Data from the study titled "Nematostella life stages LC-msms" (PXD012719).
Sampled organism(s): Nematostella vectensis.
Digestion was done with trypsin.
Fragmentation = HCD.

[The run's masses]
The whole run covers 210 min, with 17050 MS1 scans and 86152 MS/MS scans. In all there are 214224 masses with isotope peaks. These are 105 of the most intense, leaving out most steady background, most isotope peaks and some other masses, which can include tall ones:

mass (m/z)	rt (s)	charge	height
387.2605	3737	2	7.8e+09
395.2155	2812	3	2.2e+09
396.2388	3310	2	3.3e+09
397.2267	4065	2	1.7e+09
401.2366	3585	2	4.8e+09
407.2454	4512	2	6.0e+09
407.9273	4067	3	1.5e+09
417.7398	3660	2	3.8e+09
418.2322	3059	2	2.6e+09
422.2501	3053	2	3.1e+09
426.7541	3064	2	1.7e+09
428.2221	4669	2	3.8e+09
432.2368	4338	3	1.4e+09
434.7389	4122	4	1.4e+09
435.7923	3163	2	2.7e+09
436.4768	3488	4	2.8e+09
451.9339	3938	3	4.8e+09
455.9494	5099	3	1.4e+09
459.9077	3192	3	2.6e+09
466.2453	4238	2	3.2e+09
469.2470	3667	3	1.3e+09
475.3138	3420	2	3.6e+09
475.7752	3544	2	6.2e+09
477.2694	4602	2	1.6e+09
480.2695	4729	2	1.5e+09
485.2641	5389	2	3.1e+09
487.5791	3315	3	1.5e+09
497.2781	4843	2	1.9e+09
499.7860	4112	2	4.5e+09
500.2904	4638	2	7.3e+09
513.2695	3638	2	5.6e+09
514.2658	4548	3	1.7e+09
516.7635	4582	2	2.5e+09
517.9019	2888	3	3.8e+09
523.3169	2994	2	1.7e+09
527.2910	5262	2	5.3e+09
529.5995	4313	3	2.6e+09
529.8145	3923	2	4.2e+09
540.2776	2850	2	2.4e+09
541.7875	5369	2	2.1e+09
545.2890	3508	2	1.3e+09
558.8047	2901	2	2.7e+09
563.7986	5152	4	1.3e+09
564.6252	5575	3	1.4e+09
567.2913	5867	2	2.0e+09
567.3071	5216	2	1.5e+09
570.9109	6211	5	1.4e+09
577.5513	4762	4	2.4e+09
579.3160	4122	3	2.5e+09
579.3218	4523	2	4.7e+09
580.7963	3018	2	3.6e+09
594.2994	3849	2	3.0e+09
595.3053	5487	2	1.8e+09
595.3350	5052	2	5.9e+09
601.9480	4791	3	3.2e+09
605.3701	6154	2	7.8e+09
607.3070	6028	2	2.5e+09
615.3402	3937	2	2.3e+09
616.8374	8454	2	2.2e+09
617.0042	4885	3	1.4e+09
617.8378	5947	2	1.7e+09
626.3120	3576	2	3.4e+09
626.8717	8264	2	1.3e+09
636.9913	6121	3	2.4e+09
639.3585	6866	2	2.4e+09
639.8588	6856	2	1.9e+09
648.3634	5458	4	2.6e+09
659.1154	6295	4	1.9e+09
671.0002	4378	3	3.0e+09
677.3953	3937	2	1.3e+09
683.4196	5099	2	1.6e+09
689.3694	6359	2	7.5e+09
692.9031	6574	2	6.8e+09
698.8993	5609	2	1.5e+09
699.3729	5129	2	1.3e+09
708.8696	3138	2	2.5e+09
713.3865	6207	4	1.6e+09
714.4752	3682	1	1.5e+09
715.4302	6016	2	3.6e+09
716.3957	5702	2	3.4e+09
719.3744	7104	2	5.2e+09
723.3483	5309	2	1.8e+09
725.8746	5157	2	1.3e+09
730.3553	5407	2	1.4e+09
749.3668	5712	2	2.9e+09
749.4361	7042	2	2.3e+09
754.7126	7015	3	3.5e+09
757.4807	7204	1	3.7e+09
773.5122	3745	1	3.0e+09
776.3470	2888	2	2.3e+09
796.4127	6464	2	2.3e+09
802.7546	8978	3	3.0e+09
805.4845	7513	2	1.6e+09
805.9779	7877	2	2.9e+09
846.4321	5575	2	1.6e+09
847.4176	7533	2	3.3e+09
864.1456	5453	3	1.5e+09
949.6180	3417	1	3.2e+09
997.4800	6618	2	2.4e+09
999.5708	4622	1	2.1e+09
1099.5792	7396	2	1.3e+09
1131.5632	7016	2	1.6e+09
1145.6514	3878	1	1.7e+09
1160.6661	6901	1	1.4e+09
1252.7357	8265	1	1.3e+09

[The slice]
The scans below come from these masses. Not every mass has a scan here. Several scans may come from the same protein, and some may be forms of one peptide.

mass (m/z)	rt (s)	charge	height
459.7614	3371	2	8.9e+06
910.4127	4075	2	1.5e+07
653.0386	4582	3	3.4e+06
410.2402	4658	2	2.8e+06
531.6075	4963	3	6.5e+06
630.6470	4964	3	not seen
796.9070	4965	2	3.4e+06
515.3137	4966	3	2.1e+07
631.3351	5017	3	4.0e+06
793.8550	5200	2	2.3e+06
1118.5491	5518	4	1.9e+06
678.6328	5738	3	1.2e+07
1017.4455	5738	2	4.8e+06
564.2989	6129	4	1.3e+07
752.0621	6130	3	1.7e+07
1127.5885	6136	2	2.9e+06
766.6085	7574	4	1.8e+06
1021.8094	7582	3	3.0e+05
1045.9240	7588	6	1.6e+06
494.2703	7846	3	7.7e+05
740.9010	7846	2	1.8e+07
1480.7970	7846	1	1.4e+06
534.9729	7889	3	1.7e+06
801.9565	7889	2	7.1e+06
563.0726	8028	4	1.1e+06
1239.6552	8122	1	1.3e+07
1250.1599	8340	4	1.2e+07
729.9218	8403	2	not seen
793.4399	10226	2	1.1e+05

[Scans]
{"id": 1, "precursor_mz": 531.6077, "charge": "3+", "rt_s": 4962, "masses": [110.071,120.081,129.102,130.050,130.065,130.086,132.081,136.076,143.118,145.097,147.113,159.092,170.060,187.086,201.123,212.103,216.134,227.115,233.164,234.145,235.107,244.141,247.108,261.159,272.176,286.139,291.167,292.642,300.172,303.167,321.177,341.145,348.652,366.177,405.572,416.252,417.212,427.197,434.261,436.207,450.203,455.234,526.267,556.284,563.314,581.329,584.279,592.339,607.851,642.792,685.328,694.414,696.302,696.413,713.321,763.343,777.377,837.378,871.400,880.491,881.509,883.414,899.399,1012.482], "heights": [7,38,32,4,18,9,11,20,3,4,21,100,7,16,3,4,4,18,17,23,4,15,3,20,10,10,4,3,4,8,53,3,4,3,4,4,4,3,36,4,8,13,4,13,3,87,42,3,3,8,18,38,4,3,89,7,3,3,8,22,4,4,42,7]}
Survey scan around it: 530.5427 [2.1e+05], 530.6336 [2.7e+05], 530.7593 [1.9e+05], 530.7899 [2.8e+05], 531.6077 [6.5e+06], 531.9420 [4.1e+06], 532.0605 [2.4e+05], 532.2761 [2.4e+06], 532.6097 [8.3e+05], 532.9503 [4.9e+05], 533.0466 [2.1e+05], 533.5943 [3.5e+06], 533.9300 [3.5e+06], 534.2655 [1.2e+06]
Explained peaks:
147.113,y1 +K
234.145,y2 +S
321.177,y3 +S
434.261,y4 +L
581.329,y5 +F
291.167,y5++
694.414,y6 +I
880.491,y7 +W
244.141,b2 +SR
455.234,b4 +PN
584.279,b5 +E
292.642,b5++
713.321,b6 +E
899.399,b7 +W
450.203,b7++
1012.482,b8 +I
129.102,y1-H2O
130.086,y1-NH3
216.134,y2-H2O
303.167,y3-H2O
416.252,y4-H2O
563.314,y5-H2O
227.115,b2-NH3
348.652,b6-NH3++
556.284,a5
685.328,a6
871.400,a7
201.123,internal LS
212.103,internal PN
233.164,internal IF-CO
261.159,internal IF
272.176,internal WI-CO
300.172,internal WI
341.145,internal PNE
120.081,Imm-F
159.092,Imm-W
Proposed sequence: SRPNEEWIFLSSK - 99%
Source protein: GDP-L-fucose synthase (NEMVEDRAFT_v1g124032, A7SMS4)

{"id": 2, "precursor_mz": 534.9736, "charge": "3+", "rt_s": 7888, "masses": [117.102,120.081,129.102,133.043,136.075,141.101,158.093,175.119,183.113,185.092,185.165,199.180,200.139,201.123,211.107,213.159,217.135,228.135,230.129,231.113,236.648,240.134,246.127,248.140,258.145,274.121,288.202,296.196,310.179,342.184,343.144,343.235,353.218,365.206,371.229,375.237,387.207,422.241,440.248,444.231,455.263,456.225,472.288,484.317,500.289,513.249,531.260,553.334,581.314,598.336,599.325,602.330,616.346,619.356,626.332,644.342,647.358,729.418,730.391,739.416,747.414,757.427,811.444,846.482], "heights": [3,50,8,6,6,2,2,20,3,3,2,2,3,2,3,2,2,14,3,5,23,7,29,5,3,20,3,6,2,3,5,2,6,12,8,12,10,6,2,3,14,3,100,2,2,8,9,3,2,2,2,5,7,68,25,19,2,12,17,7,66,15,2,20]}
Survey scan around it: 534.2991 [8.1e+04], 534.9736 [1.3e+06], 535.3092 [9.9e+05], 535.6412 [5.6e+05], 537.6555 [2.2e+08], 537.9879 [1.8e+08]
Explained peaks:
175.119,y1 +R
288.202,y2 +L
375.237,y3 +S
472.288,y4 +P
236.648,y4++
619.356,y5 +F
310.179,y5++
747.414,y6 +Q
846.482,y7 +V
274.121,b2 +C(+57.02)I
387.207,b3 +I
444.231,b4 +G
531.260,b5 +S
644.342,b6 +L
757.427,b7 +L
158.093,y1-NH3
455.263,y4-NH3
228.135,y4-NH3++
602.330,y5-NH3
730.391,y6-NH3
365.206,y6-H2O++
513.249,b5-H2O
626.332,b6-H2O
739.416,b7-H2O
133.043,a1
246.127,a2
616.346,a6
183.113,internal SL-H2O
185.092,internal PS
185.165,internal LV-CO
201.123,internal SL
213.159,internal LV
240.134,internal IGS-H2O
258.145,internal IGS
371.229,internal IIGS
120.081,Imm-F
Proposed sequence: C(+57.02)IIGSLLVQFPSLR - 99%
Source protein: 3'(2'),5'-bisphosphate nucleotidase 1 (NEMVEDRAFT_v1g210710, A7SDS6)

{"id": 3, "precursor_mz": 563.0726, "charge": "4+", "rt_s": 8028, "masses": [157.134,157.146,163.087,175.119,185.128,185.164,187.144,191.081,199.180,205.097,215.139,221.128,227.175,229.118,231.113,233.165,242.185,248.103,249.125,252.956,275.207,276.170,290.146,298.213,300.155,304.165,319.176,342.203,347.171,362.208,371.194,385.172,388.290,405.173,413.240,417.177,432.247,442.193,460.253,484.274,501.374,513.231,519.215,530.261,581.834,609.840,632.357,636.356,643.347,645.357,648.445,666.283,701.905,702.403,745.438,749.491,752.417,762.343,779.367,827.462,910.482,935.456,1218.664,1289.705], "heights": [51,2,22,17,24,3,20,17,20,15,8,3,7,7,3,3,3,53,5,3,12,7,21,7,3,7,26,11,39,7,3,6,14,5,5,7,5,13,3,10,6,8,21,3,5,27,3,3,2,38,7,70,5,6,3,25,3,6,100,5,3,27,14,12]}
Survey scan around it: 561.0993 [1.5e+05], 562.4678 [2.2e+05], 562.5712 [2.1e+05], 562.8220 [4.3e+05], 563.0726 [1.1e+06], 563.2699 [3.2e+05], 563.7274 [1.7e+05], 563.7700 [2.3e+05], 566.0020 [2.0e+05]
Explained peaks: none made
Proposed sequence: not identified

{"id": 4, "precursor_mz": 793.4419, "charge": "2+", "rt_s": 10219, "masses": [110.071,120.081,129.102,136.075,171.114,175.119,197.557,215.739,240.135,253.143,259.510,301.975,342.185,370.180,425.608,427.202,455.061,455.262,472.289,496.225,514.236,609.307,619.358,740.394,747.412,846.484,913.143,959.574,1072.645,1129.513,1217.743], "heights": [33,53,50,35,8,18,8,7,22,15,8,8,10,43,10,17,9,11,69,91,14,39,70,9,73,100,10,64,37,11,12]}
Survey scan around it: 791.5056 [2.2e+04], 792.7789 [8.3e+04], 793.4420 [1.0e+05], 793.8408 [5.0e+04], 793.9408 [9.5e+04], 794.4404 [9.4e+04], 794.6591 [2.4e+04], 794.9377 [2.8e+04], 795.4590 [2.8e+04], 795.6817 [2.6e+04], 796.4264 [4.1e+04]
Against scan 2, the neutral mass is about 17.03 Da lighter. Shared peaks include that scan's y1, y4, y5, y6 and y7. Moved by the same mass: that scan's b3 to 370.180, b4 to 427.202, b5 to 514.236, b7 to 740.394.
Explained peaks:
175.119,y1 +R
472.289,y4 +PSL
619.358,y5 +F
747.412,y6 +Q
846.484,y7 +V
959.574,y8 +L
1072.645,y9 +L
370.180,b3 +C(+39.99)II
427.202,b4 +G
514.236,b5 +S
740.394,b7 +LL
455.262,y4-NH3
496.225,b5-H2O
609.307,b6-H2O
342.185,a3
171.114,internal IG
120.081,Imm-F
Proposed sequence: C(+39.99)IIGSLLVQFPSLR - 70%
Source protein: 3'(2'),5'-bisphosphate nucleotidase 1 (NEMVEDRAFT_v1g210710, A7SDS6), if the peptide is right

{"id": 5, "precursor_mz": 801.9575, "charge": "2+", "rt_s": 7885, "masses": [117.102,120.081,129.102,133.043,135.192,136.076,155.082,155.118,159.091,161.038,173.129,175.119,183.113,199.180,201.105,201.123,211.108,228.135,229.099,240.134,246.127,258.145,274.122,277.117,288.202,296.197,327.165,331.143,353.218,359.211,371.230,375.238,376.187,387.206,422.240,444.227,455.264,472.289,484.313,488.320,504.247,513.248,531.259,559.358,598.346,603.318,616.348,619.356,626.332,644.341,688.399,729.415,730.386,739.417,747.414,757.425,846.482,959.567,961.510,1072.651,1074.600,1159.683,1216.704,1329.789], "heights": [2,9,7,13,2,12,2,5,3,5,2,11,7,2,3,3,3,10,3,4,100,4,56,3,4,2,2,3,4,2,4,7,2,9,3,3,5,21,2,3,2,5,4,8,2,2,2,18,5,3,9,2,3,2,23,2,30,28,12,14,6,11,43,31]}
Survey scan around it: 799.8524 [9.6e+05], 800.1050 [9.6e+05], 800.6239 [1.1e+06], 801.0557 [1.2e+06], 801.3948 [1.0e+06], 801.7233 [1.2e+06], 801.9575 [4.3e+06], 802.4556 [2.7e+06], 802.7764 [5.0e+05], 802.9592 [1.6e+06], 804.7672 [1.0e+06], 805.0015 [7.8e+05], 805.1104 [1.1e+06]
Same neutral mass as scan 2, in a different charge state and at about the same time. Recurring here: that scan's b7, y1, y2, y3, y4, y5, y6 and y7.
Explained peaks:
175.119,y1 +R
288.202,y2 +L
375.238,y3 +S
472.289,y4 +P
619.356,y5 +F
747.414,y6 +Q
846.482,y7 +V
959.567,y8 +L
1072.651,y9 +L
1159.683,y10 +S
1216.704,y11 +G
1329.789,y12 +I
274.122,b2 +C(+57.02)I
387.206,b3 +I
444.227,b4 +G
531.259,b5 +S
644.341,b6 +L
757.425,b7 +L
455.264,y4-NH3
730.386,y6-NH3
513.248,b5-H2O
626.332,b6-H2O
739.417,b7-H2O
133.043,a1
246.127,a2
359.211,a3
616.348,a6
173.129,internal SL-CO
183.113,internal SL-H2O
201.123,internal SL
228.135,internal VQ
240.134,internal IGS-H2O
258.145,internal IGS
371.230,internal IIGS
120.081,Imm-F
Proposed sequence: C(+57.02)IIGSLLVQFPSLR - 99%
Source protein: 3'(2'),5'-bisphosphate nucleotidase 1 (NEMVEDRAFT_v1g210710, A7SDS6)

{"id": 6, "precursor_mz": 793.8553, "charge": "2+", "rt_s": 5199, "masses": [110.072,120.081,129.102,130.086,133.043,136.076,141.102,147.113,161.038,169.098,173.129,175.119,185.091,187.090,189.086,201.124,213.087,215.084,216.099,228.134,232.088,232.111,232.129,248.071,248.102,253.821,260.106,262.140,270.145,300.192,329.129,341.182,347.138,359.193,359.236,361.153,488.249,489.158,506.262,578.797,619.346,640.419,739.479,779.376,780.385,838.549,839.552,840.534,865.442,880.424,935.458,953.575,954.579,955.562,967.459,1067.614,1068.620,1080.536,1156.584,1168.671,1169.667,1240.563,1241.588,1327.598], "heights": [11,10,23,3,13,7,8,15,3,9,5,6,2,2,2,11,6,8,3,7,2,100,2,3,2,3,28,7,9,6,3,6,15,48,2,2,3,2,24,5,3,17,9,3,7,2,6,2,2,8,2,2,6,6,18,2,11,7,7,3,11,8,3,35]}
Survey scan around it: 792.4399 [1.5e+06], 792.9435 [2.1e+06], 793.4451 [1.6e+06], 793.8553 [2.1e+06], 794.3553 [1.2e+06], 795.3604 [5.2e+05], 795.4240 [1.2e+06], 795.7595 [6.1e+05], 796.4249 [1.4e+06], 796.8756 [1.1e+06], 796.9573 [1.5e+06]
Explained peaks:
147.113,y1 +K
262.140,y2 +D
359.193,y3 +P
506.262,y4 +F
619.346,y5 +I
779.376,y6 +C(+57.02)
880.424,y7 +T
967.459,y8 +S
1080.536,y9 +L
1240.563,y10 +C(+57.02)
1327.598,y11 +S
260.106,b2 +C(+57.02)V
347.138,b3 +S
129.102,y1-H2O
130.086,y1-NH3
341.182,y3-H2O
488.249,y4-H2O
329.129,b3-H2O
489.158,b4-H2O
133.043,a1
232.111,a2
173.129,internal LS-CO
185.091,internal PD-CO
189.086,internal ST
201.124,internal LS
213.087,internal PD
248.071,internal SC(+57.02)
361.153,internal SC(+57.02)L
120.081,Imm-F
Proposed sequence: C(+57.02)VSC(+57.02)LSTC(+57.02)IFPDK - 99%
Source protein: GDP-L-fucose synthase (NEMVEDRAFT_v1g124032, A7SMS4)

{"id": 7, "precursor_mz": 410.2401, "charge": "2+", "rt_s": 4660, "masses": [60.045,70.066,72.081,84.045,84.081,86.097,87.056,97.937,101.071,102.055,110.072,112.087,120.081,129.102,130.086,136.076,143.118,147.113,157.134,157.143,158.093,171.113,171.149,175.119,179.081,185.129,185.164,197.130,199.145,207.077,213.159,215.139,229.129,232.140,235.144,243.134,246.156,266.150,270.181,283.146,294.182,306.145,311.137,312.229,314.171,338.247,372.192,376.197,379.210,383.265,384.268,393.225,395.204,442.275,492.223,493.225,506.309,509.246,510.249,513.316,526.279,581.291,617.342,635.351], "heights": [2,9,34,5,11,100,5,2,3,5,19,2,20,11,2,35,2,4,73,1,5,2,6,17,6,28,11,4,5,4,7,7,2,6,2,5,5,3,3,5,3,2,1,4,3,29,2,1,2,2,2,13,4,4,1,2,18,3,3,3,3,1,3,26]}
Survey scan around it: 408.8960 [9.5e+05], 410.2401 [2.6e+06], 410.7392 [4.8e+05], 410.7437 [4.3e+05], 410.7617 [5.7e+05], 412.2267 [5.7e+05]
Explained peaks:
175.119,y1 +R
246.156,y2 +A
393.225,y3 +F
506.309,y4 +L
635.351,y5 +E
185.129,b2 +AL
314.171,b3 +E
158.093,y1-NH3
229.129,y2-NH3
376.197,y3-NH3
617.342,y5-H2O
157.134,a2
215.139,internal LE-CO
243.134,internal LE
84.045,Imm-E-H2O
86.097,Imm-L/I
102.055,Imm-E
112.087,Imm-R-NH3
120.081,Imm-F
Proposed sequence: ALELFAR - 98%
Source protein: Intraflagellar transport protein 172 homolog (NEMVEDRAFT_v1g169781, A7SES7)

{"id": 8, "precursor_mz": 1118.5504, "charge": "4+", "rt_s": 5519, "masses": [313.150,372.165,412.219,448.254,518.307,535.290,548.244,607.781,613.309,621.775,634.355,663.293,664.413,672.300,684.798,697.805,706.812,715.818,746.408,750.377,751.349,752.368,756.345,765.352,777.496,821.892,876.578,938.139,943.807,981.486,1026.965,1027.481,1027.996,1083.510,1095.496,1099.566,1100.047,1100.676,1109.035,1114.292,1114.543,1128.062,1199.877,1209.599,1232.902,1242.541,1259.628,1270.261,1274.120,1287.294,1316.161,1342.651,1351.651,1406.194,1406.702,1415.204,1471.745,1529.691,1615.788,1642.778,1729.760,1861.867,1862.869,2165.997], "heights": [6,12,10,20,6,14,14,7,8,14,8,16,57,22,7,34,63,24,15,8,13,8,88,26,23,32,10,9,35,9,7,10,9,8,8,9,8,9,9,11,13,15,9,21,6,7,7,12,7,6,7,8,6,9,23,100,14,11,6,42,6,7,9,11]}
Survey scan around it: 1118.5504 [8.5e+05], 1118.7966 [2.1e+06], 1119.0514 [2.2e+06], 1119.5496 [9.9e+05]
Explained peaks:
664.413,y6
777.496,y7 +I
876.578,y8 +V
1100.676,y10 +SH
1099.566,y19++
1128.062,y20++ +G
752.368,y20+++
1209.599,y21++ +Y
1316.161,y23++ +NV
1415.204,y25++ +PT
943.807,y25+++
1471.745,y26++ +I
981.486,y26+++
372.165,b3 +AYH
613.309,b5 +IQ
750.377,b6 +H
1095.496,b9 +GC(+57.02)Q
548.244,b9++
1242.541,b10 +F
621.775,b10++
672.300,b11++ +T
715.818,b12++ +S
1529.691,b13 +V
765.352,b13++
1642.778,b14 +I
821.892,b14++
1027.481,b18++
1109.035,b19++ +Y
1729.760,b30++
1406.194,y25-H2O++
1406.702,y25-NH3++
663.293,b11-H2O++
706.812,b12-H2O++
756.345,b13-H2O++
1100.047,b19-H2O++
1114.292,precursor-NH3++++
313.150,internal PTN
412.219,internal PTNV
518.307,internal PGLIH
1114.543,precursor-NH3++++ isotope
Proposed sequence: AYHIQHGC(+57.02)QFTSVIPTNVYGPHDNYNLEDSHVIPGLIHK - 90%
Source protein: GDP-L-fucose synthase (NEMVEDRAFT_v1g124032, A7SMS4)

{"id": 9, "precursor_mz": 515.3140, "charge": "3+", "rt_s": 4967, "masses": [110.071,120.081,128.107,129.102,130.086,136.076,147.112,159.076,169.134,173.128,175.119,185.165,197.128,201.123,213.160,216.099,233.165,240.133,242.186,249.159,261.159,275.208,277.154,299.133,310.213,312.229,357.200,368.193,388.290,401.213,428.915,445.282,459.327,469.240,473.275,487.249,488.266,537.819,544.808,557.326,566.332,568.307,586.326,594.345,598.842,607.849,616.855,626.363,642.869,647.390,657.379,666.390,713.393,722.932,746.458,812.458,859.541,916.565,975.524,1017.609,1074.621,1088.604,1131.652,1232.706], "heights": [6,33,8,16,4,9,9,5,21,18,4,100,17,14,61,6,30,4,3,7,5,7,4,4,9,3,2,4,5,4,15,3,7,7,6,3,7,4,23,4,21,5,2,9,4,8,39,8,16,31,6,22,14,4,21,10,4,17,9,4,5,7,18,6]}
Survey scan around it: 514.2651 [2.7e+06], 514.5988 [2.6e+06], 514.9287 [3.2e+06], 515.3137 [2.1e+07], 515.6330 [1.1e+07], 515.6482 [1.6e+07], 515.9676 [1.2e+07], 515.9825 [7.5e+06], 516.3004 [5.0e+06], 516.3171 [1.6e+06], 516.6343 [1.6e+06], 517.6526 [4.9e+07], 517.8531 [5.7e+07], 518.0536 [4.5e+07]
Explained peaks:
147.112,y1 +K
275.208,y2 +K
388.290,y3 +L
459.327,y4 +A
647.390,y6 +GM
746.458,y7 +V
859.541,y8 +L
916.565,y9 +G
1017.609,y10 +T
1074.621,y11 +G
537.819,y11++
1131.652,y12 +G
566.332,y12++
1232.706,y13 +T
616.855,y13++
666.390,y14++ +V
722.932,y15++ +L
213.160,b2 +VL
312.229,b3 +V
129.102,y1-H2O
130.086,y1-NH3
557.326,y12-H2O++
607.849,y13-H2O++
657.379,y14-H2O++
185.165,a2
159.076,internal TG
173.128,internal VT-CO
201.123,internal VT
216.099,internal TGG
242.186,internal LK
Proposed sequence: VLVTGGTGLVGMALKK - 99%
Source protein: GDP-L-fucose synthase (NEMVEDRAFT_v1g124032, A7SMS4)

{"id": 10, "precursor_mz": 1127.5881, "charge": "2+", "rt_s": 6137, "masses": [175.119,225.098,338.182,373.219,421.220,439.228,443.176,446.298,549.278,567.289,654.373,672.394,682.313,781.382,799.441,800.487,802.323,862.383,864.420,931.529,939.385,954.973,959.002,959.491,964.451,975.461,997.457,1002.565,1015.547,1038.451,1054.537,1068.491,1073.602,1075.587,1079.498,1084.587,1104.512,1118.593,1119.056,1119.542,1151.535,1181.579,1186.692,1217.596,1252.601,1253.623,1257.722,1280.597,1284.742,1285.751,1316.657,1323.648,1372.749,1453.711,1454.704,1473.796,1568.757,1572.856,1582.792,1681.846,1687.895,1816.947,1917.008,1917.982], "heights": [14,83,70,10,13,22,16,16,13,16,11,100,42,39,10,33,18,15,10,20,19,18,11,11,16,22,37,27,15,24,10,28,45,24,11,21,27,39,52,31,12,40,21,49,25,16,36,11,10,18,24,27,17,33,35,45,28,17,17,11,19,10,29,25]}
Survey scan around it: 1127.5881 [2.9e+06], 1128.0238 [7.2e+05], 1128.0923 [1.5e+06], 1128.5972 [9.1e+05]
Explained peaks:
446.298,y4
672.394,y6 +PE
800.487,y7 +K
931.529,y8 +M
1002.565,y9 +A
1073.602,y10 +A
1186.692,y11 +I
1257.722,y12 +A
1372.749,y13 +D
1473.796,y14 +T
1572.856,y15 +V
1687.895,y16 +D
1917.008,y18 +TQ
959.002,y18++
1015.547,y19++ +L
225.098,b2 +SH
338.182,b3 +L
439.228,b4 +T
567.289,b5 +Q
682.313,b6 +D
781.382,b7 +V
997.457,b9 +TD
1068.491,b10 +A
1181.579,b11 +I
1252.601,b12 +A
1323.648,b13 +A
1454.704,b14 +M
1582.792,b15 +K
1054.537,b20++
654.373,y6-H2O
421.220,b4-H2O
549.278,b5-H2O
864.420,b8-H2O
1118.593,precursor-H2O++
Proposed sequence: SHLTQDVTDAIAAMKPESVLK - 99%
Source protein: 3'(2'),5'-bisphosphate nucleotidase 1 (NEMVEDRAFT_v1g210710, A7SDS6)

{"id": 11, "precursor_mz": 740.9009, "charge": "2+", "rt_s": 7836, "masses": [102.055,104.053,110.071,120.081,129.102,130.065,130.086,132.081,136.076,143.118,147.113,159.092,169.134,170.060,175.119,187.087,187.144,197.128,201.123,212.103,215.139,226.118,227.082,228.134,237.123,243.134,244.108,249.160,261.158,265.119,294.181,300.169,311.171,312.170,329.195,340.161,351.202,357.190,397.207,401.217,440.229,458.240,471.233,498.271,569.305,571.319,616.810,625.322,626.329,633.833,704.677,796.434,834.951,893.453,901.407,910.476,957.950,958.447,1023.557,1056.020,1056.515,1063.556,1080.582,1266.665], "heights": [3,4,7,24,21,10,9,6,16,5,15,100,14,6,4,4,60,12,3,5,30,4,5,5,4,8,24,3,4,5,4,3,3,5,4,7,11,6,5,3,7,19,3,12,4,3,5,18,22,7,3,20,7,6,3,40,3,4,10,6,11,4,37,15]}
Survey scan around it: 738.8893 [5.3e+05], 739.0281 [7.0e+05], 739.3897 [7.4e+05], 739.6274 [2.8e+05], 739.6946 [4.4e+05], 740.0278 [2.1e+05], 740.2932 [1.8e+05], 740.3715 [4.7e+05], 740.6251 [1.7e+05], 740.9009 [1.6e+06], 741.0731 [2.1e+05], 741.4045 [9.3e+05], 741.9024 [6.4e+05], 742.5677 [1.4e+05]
Explained peaks:
147.113,y1 +K
294.181,y2 +F
351.202,y3 +G
498.271,y4 +F
569.305,y5 +A
626.329,y6 +G
796.434,y8 +GL
910.476,y9 +N
1023.557,y10 +I
1080.582,y11 +G
1266.665,y12 +W
633.833,y12++
215.139,b2 +TL
401.217,b3 +W
458.240,b4 +G
571.319,b5 +I
129.102,y1-H2O
130.086,y1-NH3
893.453,y9-NH3
1063.556,y11-NH3
625.322,y12-NH3++
197.128,b2-H2O
440.229,b4-H2O
187.144,a2
228.134,internal IN
244.108,internal WG
300.169,internal LW
357.190,internal LWG
471.233,internal WGIN
120.081,Imm-F
159.092,Imm-W
Proposed sequence: TLWGINGLGAFGFK - 99%
Source protein: 3'(2'),5'-bisphosphate nucleotidase 1 (NEMVEDRAFT_v1g210710, A7SDS6)

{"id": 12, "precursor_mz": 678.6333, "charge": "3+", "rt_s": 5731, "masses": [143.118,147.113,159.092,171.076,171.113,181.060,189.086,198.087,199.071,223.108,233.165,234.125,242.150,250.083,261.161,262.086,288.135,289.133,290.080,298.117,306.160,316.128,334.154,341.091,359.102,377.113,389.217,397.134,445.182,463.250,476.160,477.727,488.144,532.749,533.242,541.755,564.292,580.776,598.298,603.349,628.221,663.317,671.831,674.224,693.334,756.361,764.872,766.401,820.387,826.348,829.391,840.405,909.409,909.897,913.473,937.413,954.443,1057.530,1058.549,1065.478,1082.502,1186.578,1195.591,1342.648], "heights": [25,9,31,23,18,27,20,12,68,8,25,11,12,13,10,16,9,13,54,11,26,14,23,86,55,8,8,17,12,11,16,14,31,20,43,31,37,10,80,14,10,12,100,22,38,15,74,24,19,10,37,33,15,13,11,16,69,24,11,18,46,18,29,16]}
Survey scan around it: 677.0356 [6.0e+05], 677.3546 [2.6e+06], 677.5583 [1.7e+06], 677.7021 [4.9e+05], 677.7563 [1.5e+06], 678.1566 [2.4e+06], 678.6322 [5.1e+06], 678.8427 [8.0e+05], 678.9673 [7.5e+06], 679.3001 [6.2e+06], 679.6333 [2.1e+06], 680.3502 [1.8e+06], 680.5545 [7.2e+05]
Explained peaks:
147.113,y1 +K
564.292,y4 +TC(+57.02)R
693.334,y5 +E
840.405,y6 +F
954.443,y7 +N
477.727,y7++
1082.502,y8 +Q
541.755,y8++
1195.591,y9 +L
598.298,y9++
1342.648,y10 +F
671.831,y10++
764.872,y11++ +W
829.391,y12++ +E
909.409,y13++ +C(+57.02)
377.113,b3 +ESC(+57.02)
937.413,y7-NH3
1065.478,y8-NH3
532.749,y8-H2O++
533.242,y8-NH3++
663.317,y10-NH3++
756.361,y11-NH3++
820.387,y12-H2O++
199.071,b2-H2O
359.102,b3-H2O
488.144,b4-H2O
674.224,b5-H2O
189.086,a2
233.165,internal FL-CO
242.150,internal LQ
261.161,internal FL
262.086,internal TC(+57.02)
288.135,internal EW-CO
290.080,internal C(+57.02)E
298.117,internal EW-H2O
306.160,internal WF-CO
316.128,internal EW
334.154,internal WF
389.217,internal FLQ
476.160,internal C(+57.02)EW
159.092,Imm-W
Proposed sequence: ESC(+57.02)EWFLQNFETC(+57.02)RK - 99%
Source protein: GDP-L-fucose synthase (NEMVEDRAFT_v1g124032, A7SMS4)

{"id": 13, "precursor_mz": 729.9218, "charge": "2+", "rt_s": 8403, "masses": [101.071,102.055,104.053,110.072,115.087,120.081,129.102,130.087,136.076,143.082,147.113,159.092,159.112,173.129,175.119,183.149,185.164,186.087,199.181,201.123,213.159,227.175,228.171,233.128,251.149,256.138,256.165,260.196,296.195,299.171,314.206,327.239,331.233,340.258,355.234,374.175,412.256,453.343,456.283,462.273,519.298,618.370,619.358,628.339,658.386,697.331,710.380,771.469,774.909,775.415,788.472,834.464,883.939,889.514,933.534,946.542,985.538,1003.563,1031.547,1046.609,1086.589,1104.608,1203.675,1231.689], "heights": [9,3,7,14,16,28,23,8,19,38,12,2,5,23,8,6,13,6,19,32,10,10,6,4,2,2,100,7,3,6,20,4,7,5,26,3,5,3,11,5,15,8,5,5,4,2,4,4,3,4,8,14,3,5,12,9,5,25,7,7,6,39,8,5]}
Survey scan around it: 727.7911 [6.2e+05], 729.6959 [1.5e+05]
Explained peaks:
147.113,y1 +K
260.196,y2 +L
331.233,y3 +A
462.273,y4 +M
519.298,y5 +G
618.370,y6 +V
788.472,y8 +GL
889.514,y9 +T
946.542,y10 +G
1003.563,y11 +G
1104.608,y12 +T
1203.675,y13 +V
143.082,b1 +(+43.01)-V
256.165,b2 +L
355.234,b3 +V
456.283,b4 +T
129.102,y1-H2O
130.087,y1-NH3
314.206,y3-NH3
985.538,y11-H2O
1086.589,y12-H2O
710.380,b8-H2O
115.087,a1
228.171,a2
327.239,a3
173.129,internal VT-CO
185.164,internal LV-CO
201.123,internal VT
213.159,internal LV
104.053,Imm-M
Proposed sequence: (+43.01)-VLVTGGTGLVGMALK - 90%
Source protein: GDP-L-fucose synthase (NEMVEDRAFT_v1g124032, A7SMS4)

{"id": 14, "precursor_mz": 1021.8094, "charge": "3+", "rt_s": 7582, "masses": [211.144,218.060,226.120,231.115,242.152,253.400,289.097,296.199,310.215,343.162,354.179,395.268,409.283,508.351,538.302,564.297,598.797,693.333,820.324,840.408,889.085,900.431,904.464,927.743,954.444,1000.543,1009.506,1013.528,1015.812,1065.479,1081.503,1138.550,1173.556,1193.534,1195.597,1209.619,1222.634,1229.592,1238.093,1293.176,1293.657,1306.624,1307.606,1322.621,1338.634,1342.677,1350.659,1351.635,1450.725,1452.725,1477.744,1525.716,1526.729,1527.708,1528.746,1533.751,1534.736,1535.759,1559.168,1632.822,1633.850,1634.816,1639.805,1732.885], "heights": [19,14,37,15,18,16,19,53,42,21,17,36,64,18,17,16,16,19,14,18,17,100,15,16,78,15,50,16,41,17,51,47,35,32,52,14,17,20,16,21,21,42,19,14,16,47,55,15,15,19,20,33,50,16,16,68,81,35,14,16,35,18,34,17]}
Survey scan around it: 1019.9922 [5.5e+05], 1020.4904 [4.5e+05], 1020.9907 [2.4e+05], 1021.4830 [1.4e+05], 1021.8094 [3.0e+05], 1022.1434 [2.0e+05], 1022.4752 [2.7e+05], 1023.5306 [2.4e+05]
Explained peaks:
564.297,y4
693.333,y5 +E
840.408,y6 +F
954.444,y7 +N
1195.597,y9 +LQ
1342.677,y10 +F
1528.746,y11 +W
1081.503,y16++
1173.556,y18++ +AI
900.431,y21+++ +PQQ
1065.479,y8-NH3
1639.805,y12-H2O
231.115,b2-H2O
1015.812,precursor-NH3+++
354.179,internal PQQ
538.302,internal PQQAI
Proposed sequence: FTDPQQAIKESC(+57.02)EWFLQNFETC(+57.02)RK at M+1 - 65%; or FTDPQQ(+0.98)AIKESC(+57.02)EWFLQNFETC(+57.02)RK - 20%
Source protein: GDP-L-fucose synthase (NEMVEDRAFT_v1g124032, A7SMS4)

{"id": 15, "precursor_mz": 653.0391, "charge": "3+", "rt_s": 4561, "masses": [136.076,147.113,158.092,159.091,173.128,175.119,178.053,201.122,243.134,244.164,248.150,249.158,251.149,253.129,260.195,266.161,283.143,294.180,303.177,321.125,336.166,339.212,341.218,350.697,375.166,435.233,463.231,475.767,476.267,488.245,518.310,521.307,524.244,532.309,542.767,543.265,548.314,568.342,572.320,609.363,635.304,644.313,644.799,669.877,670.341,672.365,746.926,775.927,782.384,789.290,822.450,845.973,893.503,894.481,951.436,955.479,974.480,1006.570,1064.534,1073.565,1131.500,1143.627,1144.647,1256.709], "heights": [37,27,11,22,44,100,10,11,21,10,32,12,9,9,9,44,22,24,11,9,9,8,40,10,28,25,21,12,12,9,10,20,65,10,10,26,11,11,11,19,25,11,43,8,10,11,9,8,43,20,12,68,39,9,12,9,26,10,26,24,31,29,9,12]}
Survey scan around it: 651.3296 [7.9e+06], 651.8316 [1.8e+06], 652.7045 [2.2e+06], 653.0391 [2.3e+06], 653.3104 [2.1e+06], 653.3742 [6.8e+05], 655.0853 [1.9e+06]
Explained peaks:
147.113,y1 +K
294.180,y2 +F
521.307,y5 +GGL
822.450,y8 +AMV
1006.570,y10 +LA
1143.627,y11 +H
572.320,y11++
1256.709,y12 +I
845.973,y16++
266.161,b2 +HK
350.697,b6++
475.767,b8++ +IH
532.309,b9++ +L
669.877,y13-NH3++
248.150,b2-H2O
336.166,internal PTH
435.233,internal PTHV
548.314,internal PTHVI
476.267,b8++ isotope
Proposed sequence: HKPTHVIHLAAMVGGLFK at M+1 - 99%
Source protein: GDP-L-fucose synthase (NEMVEDRAFT_v1g124032, A7SMS4)

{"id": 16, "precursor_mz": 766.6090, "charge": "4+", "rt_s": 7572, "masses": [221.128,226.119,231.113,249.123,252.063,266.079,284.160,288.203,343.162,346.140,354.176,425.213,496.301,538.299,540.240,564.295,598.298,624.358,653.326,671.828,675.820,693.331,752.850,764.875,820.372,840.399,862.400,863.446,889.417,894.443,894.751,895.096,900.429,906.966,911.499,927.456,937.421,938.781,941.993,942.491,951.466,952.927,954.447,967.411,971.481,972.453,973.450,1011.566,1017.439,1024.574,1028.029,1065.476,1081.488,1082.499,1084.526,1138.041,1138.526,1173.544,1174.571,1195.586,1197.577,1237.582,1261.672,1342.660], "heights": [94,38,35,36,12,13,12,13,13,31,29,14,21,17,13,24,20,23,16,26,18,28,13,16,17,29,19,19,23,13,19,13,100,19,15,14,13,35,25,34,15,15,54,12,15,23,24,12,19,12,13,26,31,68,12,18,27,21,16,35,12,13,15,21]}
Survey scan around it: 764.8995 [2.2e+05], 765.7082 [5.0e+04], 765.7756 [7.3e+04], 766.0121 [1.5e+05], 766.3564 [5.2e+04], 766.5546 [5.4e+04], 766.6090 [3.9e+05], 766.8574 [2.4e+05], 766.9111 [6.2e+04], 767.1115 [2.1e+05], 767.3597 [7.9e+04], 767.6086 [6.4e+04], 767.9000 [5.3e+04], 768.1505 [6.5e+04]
Explained peaks:
564.295,y4
693.331,y5 +E
840.399,y6 +F
954.447,y7 +N
1082.499,y8 +Q
1195.586,y9 +L
598.298,y9++
1342.660,y10 +F
671.828,y10++
764.875,y11++ +W
952.927,y14++ +SC(+57.02)E
1017.439,y15++ +E
1081.488,y16++ +K
1138.041,y17++ +I
1173.544,y18++ +A
1237.582,y19++ +Q
900.429,y21+++ +PQ
938.781,y22+++ +D
972.453,y23+++ +T
249.123,b2 +FT
937.421,y7-NH3
1065.476,y8-NH3
820.372,y12-H2O++
231.113,b2-H2O
346.140,b3-H2O
221.128,a2
226.119,internal PQ
354.176,internal PQQ
425.213,internal PQQA
538.299,internal PQQAI
Proposed sequence: FTDPQQAIKESC(+57.02)EWFLQNFETC(+57.02)RK at M+1 - 98%
Source protein: GDP-L-fucose synthase (NEMVEDRAFT_v1g124032, A7SMS4)

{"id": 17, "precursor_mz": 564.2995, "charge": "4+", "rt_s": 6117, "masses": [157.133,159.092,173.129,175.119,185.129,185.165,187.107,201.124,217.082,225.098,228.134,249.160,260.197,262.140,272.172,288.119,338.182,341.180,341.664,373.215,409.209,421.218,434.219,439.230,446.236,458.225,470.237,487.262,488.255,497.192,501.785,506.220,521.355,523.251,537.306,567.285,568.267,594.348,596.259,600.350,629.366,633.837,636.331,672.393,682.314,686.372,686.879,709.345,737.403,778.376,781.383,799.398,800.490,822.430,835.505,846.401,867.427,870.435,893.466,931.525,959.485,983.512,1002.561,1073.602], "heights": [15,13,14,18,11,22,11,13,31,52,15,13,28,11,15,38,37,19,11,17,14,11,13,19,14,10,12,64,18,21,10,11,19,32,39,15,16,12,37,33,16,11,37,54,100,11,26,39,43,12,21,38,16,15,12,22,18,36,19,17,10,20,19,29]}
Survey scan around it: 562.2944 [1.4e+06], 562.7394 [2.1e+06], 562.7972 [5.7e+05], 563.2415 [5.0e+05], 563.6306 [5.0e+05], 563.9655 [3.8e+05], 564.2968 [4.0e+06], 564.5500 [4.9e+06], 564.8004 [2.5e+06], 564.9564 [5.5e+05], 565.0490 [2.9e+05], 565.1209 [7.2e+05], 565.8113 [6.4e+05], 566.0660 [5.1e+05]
The same neutral mass as scan 10, in a different charge state and at about the same time. The peaks in common include that scan's b5, b6, b7, y6, y7, y8, y9 and y10.
Explained peaks:
260.197,y2 +LK
672.393,y6
800.490,y7 +K
931.525,y8 +M
1002.561,y9 +A
501.785,y9++
1073.602,y10 +A
537.306,y10++
629.366,y12++ +AI
686.879,y13++ +D
737.403,y14++ +T
225.098,b2 +SH
338.182,b3 +L
439.230,b4 +T
567.285,b5 +Q
682.314,b6 +D
341.664,b6++
781.383,b7 +V
421.218,b4-H2O
288.119,internal TDA
458.225,internal LTQD
Proposed sequence: SHLTQDVTDAIAAMKPESVLK - 99%
Source protein: 3'(2'),5'-bisphosphate nucleotidase 1 (NEMVEDRAFT_v1g210710, A7SDS6)

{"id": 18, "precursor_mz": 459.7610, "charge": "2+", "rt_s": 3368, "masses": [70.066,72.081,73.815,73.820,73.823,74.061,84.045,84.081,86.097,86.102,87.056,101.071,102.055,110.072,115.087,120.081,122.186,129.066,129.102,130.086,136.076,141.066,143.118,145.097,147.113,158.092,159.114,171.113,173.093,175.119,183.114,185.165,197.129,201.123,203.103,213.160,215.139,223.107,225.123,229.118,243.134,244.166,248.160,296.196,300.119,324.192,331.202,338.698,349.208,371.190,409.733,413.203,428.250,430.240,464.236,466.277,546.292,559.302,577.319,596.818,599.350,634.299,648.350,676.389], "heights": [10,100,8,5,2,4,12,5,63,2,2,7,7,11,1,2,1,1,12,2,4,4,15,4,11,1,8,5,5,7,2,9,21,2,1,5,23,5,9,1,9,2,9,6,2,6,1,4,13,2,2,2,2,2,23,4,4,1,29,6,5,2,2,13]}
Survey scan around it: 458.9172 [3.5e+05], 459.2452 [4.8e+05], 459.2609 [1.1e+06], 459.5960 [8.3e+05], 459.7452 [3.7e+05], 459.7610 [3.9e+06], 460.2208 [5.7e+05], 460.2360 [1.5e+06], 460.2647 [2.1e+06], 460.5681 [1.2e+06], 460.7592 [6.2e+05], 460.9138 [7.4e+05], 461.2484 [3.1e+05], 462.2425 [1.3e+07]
Explained peaks:
147.113,y1 +K
248.160,y2 +T
349.208,y3 +T
464.236,y4 +D
577.319,y5 +L
676.389,y6 +V
338.698,y6++
243.134,b2 +EL
129.102,y1-H2O
130.086,y1-NH3
331.202,y3-H2O
225.123,b2-H2O
324.192,b3-H2O
102.055,a1
215.139,a2
185.165,internal LV-CO
201.123,internal LD-CO
203.103,internal TT
213.160,internal LV
229.118,internal LD
72.081,Imm-V
74.061,Imm-T
84.045,Imm-E-H2O
84.081,Imm-K-NH3
86.097,Imm-L/I
Proposed sequence: ELVLDTTK - 99%
Source protein: GDP-L-fucose synthase (NEMVEDRAFT_v1g124032, A7SMS4)

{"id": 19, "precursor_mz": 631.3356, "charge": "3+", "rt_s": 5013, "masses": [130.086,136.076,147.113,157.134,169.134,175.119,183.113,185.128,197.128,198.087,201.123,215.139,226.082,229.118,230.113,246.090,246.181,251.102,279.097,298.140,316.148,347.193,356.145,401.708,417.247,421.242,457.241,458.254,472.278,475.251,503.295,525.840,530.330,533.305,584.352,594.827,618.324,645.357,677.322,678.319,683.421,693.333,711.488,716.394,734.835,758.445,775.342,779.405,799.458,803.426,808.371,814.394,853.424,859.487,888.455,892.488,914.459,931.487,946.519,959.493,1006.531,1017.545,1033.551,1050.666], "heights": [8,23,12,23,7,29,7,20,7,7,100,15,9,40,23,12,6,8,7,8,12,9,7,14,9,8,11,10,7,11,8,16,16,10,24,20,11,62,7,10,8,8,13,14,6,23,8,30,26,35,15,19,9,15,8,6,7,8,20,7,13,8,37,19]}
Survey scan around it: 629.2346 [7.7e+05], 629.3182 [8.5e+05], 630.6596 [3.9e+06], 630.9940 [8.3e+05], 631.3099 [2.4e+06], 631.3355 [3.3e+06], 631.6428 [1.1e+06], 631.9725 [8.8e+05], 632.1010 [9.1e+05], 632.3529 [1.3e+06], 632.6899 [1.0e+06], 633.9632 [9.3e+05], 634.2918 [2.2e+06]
Explained peaks:
175.119,y1 +R
417.247,y3 +IE
530.330,y4 +L
645.357,y5 +D
716.394,y6 +A
803.426,y7 +S
931.487,y8 +Q
853.424,y15++
185.128,b2 +LA
888.455,b8
959.493,b9 +A
914.459,y8-NH3
457.241,y8-H2O++
157.134,a2
Proposed sequence: LAMSKEDLAQSADLIER at M+2 - 90%
Source protein: Intraflagellar transport protein 172 homolog (NEMVEDRAFT_v1g169781, A7SES7)

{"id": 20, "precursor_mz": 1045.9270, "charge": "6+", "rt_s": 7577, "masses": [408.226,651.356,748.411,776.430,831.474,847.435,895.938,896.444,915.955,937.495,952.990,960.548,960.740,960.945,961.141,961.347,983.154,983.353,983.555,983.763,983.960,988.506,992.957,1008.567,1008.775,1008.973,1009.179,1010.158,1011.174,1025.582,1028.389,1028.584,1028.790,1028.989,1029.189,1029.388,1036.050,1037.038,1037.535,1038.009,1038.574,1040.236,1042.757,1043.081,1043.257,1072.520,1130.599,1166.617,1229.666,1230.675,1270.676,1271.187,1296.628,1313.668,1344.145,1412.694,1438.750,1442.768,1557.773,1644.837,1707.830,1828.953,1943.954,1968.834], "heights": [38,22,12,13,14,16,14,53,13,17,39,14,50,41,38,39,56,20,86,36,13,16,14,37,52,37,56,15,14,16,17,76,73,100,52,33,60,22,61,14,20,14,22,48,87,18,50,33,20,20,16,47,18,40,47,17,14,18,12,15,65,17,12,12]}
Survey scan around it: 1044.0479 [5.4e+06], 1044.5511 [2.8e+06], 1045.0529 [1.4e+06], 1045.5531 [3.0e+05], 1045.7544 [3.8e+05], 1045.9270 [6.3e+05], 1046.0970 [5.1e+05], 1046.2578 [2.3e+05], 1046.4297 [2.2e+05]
Explained peaks: none made
Proposed sequence: unidentified

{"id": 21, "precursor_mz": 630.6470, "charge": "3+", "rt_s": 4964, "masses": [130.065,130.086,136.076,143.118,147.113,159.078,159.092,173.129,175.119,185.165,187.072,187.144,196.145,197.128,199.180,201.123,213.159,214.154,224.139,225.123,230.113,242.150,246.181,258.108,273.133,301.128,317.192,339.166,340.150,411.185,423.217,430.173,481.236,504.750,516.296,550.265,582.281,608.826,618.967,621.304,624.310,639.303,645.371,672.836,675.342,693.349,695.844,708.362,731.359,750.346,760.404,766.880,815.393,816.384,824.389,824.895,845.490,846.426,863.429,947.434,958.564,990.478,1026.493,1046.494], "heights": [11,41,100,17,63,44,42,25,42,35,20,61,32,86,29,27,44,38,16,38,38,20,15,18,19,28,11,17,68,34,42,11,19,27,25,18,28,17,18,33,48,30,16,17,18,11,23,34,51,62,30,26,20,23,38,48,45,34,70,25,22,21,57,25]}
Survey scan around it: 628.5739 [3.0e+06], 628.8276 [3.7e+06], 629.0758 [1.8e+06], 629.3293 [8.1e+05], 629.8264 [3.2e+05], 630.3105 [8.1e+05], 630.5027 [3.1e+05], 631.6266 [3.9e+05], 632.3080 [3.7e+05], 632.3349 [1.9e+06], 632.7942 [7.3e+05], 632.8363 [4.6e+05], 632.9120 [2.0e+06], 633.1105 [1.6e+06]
Explained peaks:
147.113,y1 +K
246.181,y2 +V
550.265,y5 +GC(+57.02)S
621.304,y6 +A
750.346,y7 +E
582.281,y10++ +HYI
639.303,y11++ +N
695.844,y12++ +I
731.359,y13++ +A
766.880,y14++ +A
824.389,y15++ +D
242.150,b2 +QL
863.429,b8
1026.493,b9 +Y
130.086,y1-NH3
815.393,y15-H2O++
224.139,b2-H2O
225.123,b2-NH3
339.166,b3-H2O
340.150,b3-NH3
411.185,b4-NH3
481.236,b5-H2O
708.362,b7-H2O
423.217,b8-H2O++
504.750,b9-H2O++
214.154,a2
624.310,precursor-H2O+++
159.078,internal DA-CO
187.072,internal DA
258.108,internal DAA
273.133,internal HY-CO
301.128,internal HY
136.076,Imm-Y
824.895,y15++ isotope
Proposed sequence: QLDAAINHYIEAGC(+57.02)SVK at M+1 - 99%
Source protein: Intraflagellar transport protein 172 homolog (NEMVEDRAFT_v1g169781, A7SES7)

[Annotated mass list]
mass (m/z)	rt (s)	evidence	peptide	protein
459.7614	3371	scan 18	ELVLDTTK	GDP-L-fucose synthase (A7SMS4)
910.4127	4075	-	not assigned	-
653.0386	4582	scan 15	HKPTHVIHLAAMVGGLFK at M+1	GDP-L-fucose synthase (A7SMS4)
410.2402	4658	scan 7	ALELFAR	Intraflagellar transport protein 172 homolog (A7SES7)
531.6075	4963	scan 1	SRPNEEWIFLSSK	GDP-L-fucose synthase (A7SMS4)
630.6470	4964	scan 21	QLDAAINHYIEAGC(+57.02)SVK at M+1	Intraflagellar transport protein 172 homolog (A7SES7)
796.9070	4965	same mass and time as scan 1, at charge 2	SRPNEEWIFLSSK	GDP-L-fucose synthase (A7SMS4)
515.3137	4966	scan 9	VLVTGGTGLVGMALKK	GDP-L-fucose synthase (A7SMS4)
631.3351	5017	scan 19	LAMSKEDLAQSADLIER at M+2	Intraflagellar transport protein 172 homolog (A7SES7)
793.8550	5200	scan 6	C(+57.02)VSC(+57.02)LSTC(+57.02)IFPDK	GDP-L-fucose synthase (A7SMS4)
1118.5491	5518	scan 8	AYHIQHGC(+57.02)QFTSVIPTNVYGPHDNYNLEDSHVIPGLIHK	GDP-L-fucose synthase (A7SMS4)
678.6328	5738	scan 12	ESC(+57.02)EWFLQNFETC(+57.02)RK	GDP-L-fucose synthase (A7SMS4)
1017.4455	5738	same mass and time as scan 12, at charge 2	ESC(+57.02)EWFLQNFETC(+57.02)RK	GDP-L-fucose synthase (A7SMS4)
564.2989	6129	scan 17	SHLTQDVTDAIAAMKPESVLK	3'(2'),5'-bisphosphate nucleotidase 1 (A7SDS6)
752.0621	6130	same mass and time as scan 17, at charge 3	SHLTQDVTDAIAAMKPESVLK	3'(2'),5'-bisphosphate nucleotidase 1 (A7SDS6)
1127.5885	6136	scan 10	SHLTQDVTDAIAAMKPESVLK	3'(2'),5'-bisphosphate nucleotidase 1 (A7SDS6)
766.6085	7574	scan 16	FTDPQQAIKESC(+57.02)EWFLQNFETC(+57.02)RK at M+1	GDP-L-fucose synthase (A7SMS4)
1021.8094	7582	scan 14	FTDPQQAIKESC(+57.02)EWFLQNFETC(+57.02)RK at M+1 (uncertain)	GDP-L-fucose synthase (A7SMS4)
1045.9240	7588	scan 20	not assigned	-
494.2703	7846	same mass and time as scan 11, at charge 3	TLWGINGLGAFGFK	3'(2'),5'-bisphosphate nucleotidase 1 (A7SDS6)
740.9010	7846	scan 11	TLWGINGLGAFGFK	3'(2'),5'-bisphosphate nucleotidase 1 (A7SDS6)
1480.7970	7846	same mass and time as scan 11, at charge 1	TLWGINGLGAFGFK	3'(2'),5'-bisphosphate nucleotidase 1 (A7SDS6)
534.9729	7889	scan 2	C(+57.02)IIGSLLVQFPSLR	3'(2'),5'-bisphosphate nucleotidase 1 (A7SDS6)
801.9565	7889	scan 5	C(+57.02)IIGSLLVQFPSLR	3'(2'),5'-bisphosphate nucleotidase 1 (A7SDS6)
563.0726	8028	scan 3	not assigned	-
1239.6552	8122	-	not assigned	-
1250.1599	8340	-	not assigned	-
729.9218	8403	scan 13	(+43.01)-VLVTGGTGLVGMALK	GDP-L-fucose synthase (A7SMS4)
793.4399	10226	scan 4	C(+39.99)IIGSLLVQFPSLR (uncertain)	3'(2'),5'-bisphosphate nucleotidase 1 (A7SDS6), if the peptide is right

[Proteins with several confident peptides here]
- Scans 1, 6, 8, 9, 12, 13, 14, 15, 16 and 18: 9 peptides of GDP-L-fucose synthase (NEMVEDRAFT_v1g124032, A7SMS4). These scans cover residues 20-35, 42-54, 71-88, 119-131, 166-204, 278-285 and 308-331 of its 331 residues.
- Scans 2, 5, 10, 11 and 17: 3 peptides of 3'(2'),5'-bisphosphate nucleotidase 1 (NEMVEDRAFT_v1g210710, A7SDS6). These scans cover residues 61-74, 174-187 and 203-223 of its 319 residues. Scan 4 may belong here too.
- Scans 7, 19 and 21: 3 peptides of Intraflagellar transport protein 172 homolog (NEMVEDRAFT_v1g169781, A7SES7). These scans cover residues 783-799, 867-883 and 1461-1467 of its 1748 residues.